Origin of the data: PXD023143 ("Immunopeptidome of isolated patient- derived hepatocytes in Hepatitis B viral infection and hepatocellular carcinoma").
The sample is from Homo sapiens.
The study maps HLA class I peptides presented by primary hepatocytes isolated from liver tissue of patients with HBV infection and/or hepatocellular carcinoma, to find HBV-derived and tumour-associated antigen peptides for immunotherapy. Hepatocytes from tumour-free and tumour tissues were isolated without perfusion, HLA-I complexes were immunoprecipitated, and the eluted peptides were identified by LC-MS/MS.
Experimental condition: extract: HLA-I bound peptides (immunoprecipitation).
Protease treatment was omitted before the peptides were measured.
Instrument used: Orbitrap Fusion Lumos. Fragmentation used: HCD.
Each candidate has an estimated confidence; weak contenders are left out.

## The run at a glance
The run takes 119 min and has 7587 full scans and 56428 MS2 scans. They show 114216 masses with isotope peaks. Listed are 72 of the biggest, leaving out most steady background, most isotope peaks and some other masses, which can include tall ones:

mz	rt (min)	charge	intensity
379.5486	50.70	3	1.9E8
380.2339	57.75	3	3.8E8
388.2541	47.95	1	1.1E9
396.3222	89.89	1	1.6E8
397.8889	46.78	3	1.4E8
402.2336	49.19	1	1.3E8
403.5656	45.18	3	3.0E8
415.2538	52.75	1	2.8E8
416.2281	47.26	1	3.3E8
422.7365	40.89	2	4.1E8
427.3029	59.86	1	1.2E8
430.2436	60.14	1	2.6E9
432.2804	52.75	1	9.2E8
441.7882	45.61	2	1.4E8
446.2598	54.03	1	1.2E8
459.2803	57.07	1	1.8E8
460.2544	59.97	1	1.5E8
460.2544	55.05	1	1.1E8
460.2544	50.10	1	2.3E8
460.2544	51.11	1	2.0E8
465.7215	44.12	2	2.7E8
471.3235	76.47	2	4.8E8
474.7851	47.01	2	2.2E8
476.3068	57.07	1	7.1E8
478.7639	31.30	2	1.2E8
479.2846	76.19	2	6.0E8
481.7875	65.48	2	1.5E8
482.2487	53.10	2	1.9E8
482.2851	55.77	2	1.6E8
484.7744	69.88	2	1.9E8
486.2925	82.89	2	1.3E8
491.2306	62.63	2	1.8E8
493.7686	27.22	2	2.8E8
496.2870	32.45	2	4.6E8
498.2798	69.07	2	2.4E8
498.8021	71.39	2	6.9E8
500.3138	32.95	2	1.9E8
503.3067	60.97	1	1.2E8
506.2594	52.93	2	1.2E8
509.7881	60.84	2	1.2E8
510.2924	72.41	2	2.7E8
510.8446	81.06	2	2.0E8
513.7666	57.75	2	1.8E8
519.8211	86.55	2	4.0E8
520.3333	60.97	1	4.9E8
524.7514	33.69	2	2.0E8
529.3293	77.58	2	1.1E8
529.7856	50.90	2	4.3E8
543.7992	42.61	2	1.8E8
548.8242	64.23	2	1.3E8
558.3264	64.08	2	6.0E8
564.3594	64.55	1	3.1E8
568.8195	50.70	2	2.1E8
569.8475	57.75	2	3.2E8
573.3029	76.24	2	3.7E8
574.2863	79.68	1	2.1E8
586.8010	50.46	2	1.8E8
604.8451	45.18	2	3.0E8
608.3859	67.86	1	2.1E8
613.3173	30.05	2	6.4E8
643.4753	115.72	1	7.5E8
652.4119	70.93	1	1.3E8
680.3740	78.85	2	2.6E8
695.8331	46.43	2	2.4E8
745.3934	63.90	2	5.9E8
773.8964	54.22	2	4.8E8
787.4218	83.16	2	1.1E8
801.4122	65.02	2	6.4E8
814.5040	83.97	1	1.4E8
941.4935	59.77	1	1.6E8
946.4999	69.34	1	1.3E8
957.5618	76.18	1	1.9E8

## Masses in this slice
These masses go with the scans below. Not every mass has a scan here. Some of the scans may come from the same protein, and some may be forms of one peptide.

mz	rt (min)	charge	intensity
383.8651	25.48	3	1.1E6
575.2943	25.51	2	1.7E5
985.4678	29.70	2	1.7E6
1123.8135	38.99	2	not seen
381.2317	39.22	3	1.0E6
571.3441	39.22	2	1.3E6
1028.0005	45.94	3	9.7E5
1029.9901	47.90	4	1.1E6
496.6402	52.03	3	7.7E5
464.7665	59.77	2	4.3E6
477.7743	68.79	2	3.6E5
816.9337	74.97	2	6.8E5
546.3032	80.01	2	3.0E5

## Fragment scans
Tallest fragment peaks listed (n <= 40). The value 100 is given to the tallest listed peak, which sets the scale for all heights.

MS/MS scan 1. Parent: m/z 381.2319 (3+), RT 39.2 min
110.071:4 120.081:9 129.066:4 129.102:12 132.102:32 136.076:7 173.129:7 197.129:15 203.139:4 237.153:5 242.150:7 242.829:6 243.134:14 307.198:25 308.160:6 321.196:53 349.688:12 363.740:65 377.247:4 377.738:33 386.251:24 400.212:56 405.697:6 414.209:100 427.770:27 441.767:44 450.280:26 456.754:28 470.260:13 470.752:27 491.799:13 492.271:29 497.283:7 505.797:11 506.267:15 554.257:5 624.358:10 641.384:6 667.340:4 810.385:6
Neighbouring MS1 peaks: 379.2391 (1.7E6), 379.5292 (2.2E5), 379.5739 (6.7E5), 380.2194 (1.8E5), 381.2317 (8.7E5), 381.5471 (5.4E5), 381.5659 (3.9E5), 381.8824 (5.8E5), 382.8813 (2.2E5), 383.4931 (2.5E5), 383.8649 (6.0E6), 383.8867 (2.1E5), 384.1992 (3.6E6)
Candidate: RRISQIQQL (very high, 99%)
From: RNA helicase aquarius (AQR, O60306)
Peak labels: 132.102 y1 | 242.150 y2-H2O | 243.134 y2-NH3 | 321.196 b5++ | 377.738 b6++ | 441.767 b7++ | 497.283 b8-NH3++ | 505.797 b8++ | 624.358 b5-NH3 | 641.384 b5

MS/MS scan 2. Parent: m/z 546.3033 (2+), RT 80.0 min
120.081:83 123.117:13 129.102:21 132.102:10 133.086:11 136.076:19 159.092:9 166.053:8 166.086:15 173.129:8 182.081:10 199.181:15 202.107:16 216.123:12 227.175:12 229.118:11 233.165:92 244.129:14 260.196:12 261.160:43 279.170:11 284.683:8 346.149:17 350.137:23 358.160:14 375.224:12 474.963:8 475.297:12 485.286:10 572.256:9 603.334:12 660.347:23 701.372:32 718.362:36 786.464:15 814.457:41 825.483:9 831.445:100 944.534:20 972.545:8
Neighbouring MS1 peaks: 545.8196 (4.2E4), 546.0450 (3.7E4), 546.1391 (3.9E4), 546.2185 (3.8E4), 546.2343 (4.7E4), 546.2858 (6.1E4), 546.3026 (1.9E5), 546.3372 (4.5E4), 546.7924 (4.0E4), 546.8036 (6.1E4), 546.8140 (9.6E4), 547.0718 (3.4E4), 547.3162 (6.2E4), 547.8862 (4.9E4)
Candidate: FLLDEVDKL (very high, 99%)
From: Lon protease homolog 2, peroxisomal (LONP2, Q86WA8)
Peak labels: 120.081 imm(F) | 132.102 y1 | 199.181 internal LL-CO | 227.175 internal LL | 229.118 internal LD | 233.165 a2 | 244.129 internal DK | 260.196 y2 | 261.160 b2 | 358.160 internal LDE | 375.224 y3 | 603.334 y5 | 718.362 y6 | 831.445 y7 | 944.534 y8

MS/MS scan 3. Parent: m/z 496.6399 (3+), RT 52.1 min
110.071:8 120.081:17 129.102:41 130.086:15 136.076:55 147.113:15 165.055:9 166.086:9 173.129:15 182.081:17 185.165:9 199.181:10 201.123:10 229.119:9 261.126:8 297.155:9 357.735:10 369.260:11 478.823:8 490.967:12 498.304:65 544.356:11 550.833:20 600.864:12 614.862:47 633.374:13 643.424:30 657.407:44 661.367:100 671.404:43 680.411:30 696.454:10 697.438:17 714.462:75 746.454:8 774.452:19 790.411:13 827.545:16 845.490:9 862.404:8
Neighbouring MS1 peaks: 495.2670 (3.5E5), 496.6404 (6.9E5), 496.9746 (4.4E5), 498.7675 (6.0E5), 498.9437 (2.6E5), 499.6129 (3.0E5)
Candidate: RVLEYLAVRQLK (very high, 99%)
From: Lon protease homolog 2, peroxisomal (LONP2, Q86WA8)
Peak labels: 120.081 b2-NH3++ | 129.102 y1-H2O | 130.086 y1-NH3 | 136.076 imm(Y) | 147.113 y1 | 357.735 y6++ | 369.260 b3 | 490.967 p-NH3+++ | 498.304 b4 | 544.356 y4 | 550.833 b9++ | 614.862 b10++ | 633.374 a5 | 643.424 y5 | 657.407 y11-H2O++ | 661.367 b5 | 671.404 b11++ | 697.438 y6-NH3 | 714.462 y6 | 746.454 a6 | 774.452 b6 | 827.545 y7 | 845.490 b7

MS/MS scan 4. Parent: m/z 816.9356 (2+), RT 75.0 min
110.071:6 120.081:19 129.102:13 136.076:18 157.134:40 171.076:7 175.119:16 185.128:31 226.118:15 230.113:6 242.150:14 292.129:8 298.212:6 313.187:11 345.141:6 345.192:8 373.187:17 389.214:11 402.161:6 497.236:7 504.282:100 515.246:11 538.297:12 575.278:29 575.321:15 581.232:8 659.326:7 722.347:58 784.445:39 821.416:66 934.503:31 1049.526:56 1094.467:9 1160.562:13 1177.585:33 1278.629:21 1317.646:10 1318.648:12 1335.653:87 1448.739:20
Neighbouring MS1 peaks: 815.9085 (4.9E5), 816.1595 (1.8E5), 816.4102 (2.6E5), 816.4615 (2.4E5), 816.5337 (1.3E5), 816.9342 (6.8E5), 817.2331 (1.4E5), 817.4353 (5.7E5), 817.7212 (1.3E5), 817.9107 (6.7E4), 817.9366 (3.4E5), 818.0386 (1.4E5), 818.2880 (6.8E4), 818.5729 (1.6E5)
Candidate: AIIGTQDIVFGEVDR (very high, 99%)
From: NADH dehydrogenase [ubiquinone] iron-sulfur protein 2, mitochondrial (NDUFS2, O75306)
Peak labels: 120.081 imm(F) | 157.134 a2 | 175.119 y1 | 185.128 b2 | 230.113 internal TQ | 298.212 b3 | 345.141 internal TQD | 389.214 y3 | 402.161 internal GTQD | 575.278 y5 | 659.326 y12-H2O++ | 722.347 y6 | 821.416 y7 | 934.503 y8 | 1049.526 y9 | 1160.562 y10-NH3 | 1177.585 y10 | 1278.629 y11 | 1317.646 y12-H2O | 1318.648 y12-H2O isotope | 1335.653 y12 | 1448.739 y13

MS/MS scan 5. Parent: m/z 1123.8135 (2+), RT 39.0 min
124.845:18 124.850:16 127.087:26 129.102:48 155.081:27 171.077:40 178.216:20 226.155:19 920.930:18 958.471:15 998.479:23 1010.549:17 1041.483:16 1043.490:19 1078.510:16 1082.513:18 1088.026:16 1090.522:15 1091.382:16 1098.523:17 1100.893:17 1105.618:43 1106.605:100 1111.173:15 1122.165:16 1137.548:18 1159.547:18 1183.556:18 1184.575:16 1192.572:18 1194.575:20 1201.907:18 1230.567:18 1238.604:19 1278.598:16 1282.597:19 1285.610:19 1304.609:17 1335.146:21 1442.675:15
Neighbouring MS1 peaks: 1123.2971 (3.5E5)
Candidate: no peptide assigned

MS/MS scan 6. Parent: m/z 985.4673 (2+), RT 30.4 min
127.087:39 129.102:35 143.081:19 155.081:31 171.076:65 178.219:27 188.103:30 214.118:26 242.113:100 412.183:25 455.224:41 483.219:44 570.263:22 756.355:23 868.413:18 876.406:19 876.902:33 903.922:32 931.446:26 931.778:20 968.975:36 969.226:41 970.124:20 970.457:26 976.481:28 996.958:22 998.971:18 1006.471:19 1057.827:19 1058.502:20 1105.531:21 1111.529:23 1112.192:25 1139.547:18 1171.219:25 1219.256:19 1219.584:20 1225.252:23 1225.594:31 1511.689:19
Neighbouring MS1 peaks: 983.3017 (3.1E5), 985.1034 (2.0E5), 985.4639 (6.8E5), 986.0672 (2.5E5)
Candidate: no reliable match

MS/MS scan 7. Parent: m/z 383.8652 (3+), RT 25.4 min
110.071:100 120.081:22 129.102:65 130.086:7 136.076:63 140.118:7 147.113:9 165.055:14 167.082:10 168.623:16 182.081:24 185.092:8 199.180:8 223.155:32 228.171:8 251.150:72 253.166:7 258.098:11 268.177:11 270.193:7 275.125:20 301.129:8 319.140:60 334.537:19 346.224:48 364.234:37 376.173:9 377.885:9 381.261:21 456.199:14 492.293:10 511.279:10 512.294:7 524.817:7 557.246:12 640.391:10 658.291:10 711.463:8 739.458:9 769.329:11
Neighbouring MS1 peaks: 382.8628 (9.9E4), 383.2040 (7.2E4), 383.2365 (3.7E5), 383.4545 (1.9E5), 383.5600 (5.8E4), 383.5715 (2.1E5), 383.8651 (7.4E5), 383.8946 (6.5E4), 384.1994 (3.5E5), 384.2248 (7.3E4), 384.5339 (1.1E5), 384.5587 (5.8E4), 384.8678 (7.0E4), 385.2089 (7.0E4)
Candidate: HLIQTTHHY (very high, 99%)
From: RNA helicase aquarius (AQR, O60306)
Peak labels: 110.071 imm(H) | 136.076 imm(Y) | 182.081 y1 | 223.155 a2 | 251.150 b2 | 275.125 internal HH | 301.129 y2-H2O | 319.140 y2 | 346.224 b3-H2O | 364.234 b3 | 376.173 internal THH | 456.199 y3 | 492.293 b4 | 557.246 y4 | 658.291 y5 | 769.329 y6-NH3

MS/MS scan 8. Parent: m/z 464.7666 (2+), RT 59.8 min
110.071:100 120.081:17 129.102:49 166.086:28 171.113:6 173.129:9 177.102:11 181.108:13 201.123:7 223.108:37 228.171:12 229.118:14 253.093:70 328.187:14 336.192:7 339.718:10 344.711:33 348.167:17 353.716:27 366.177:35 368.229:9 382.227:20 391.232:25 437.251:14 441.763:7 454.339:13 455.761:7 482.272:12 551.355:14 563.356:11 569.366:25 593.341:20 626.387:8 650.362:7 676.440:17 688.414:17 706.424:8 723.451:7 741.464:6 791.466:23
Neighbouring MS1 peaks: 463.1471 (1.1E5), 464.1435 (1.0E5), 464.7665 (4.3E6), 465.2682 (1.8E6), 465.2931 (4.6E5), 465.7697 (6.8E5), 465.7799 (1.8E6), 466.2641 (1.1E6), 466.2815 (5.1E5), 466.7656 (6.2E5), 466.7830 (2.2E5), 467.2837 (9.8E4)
Candidate: HDLVKLGF (very high, 99%)
From: RNA helicase aquarius (AQR, O60306)
Peak labels: 110.071 imm(H) | 120.081 imm(F) | 166.086 y1 | 171.113 internal LG | 201.123 internal DL-CO | 223.108 y2 | 228.171 internal VK | 229.118 internal DL | 253.093 b2 | 328.187 internal DLV | 336.192 y3 | 344.711 b6-H2O++ | 348.167 b3-H2O | 353.716 b6++ | 366.177 b3 | 382.227 b7++ | 454.339 internal LVKL | 455.761 p-H2O++ | 563.356 y5 | 593.341 b5 | 676.440 y6 | 688.414 b6-H2O | 706.424 b6 | 791.466 y7

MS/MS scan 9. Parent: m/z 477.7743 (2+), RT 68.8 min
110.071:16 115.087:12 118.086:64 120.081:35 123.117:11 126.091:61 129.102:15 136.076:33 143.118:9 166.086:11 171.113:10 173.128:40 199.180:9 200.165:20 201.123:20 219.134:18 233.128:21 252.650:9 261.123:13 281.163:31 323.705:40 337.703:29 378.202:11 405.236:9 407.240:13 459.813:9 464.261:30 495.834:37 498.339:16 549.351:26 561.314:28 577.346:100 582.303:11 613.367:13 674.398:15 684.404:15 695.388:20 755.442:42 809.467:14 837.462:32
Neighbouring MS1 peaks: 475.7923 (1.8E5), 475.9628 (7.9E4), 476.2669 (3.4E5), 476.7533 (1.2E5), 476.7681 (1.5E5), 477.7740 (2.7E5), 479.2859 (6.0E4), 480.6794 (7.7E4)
Candidate: GLVHGLPYV (very high, 99%)
From: Ceramide glucosyltransferase (UGCG, Q16739)
Peak labels: 110.071 imm(H) | 118.086 y1 | 136.076 imm(Y) | 143.118 a2 | 171.113 b2 | 337.703 b7++ | 378.202 y3 | 407.240 b4 | 464.261 b5 | 549.351 a6 | 577.346 b6 | 674.398 b7 | 809.467 a8 | 837.462 b8

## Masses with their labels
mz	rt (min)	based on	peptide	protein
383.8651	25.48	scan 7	HLIQTTHHY	AQR
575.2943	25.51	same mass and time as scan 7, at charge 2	HLIQTTHHY	AQR
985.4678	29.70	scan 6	unknown	-
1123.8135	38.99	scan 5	unknown	-
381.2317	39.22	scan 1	RRISQIQQL	AQR
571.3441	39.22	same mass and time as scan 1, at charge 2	RRISQIQQL	AQR
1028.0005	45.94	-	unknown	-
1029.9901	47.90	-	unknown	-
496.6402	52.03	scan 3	RVLEYLAVRQLK	LONP2
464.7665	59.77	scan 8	HDLVKLGF	AQR
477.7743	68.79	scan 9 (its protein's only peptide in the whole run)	GLVHGLPYV	UGCG (rests on one peptide)
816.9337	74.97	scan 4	AIIGTQDIVFGEVDR	NDUFS2
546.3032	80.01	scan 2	FLLDEVDKL	LONP2

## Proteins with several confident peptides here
- Scans 1, 7 and 8: 3 peptides of RNA helicase aquarius (AQR, O60306). These scans cover residues 413-421, 1047-1054 and 1371-1379 of its 1485 residues.
- Scans 2 and 3: 2 peptides of Lon protease homolog 2, peroxisomal (LONP2, Q86WA8). These scans cover residues 352-363 and 439-447 of its 852 residues.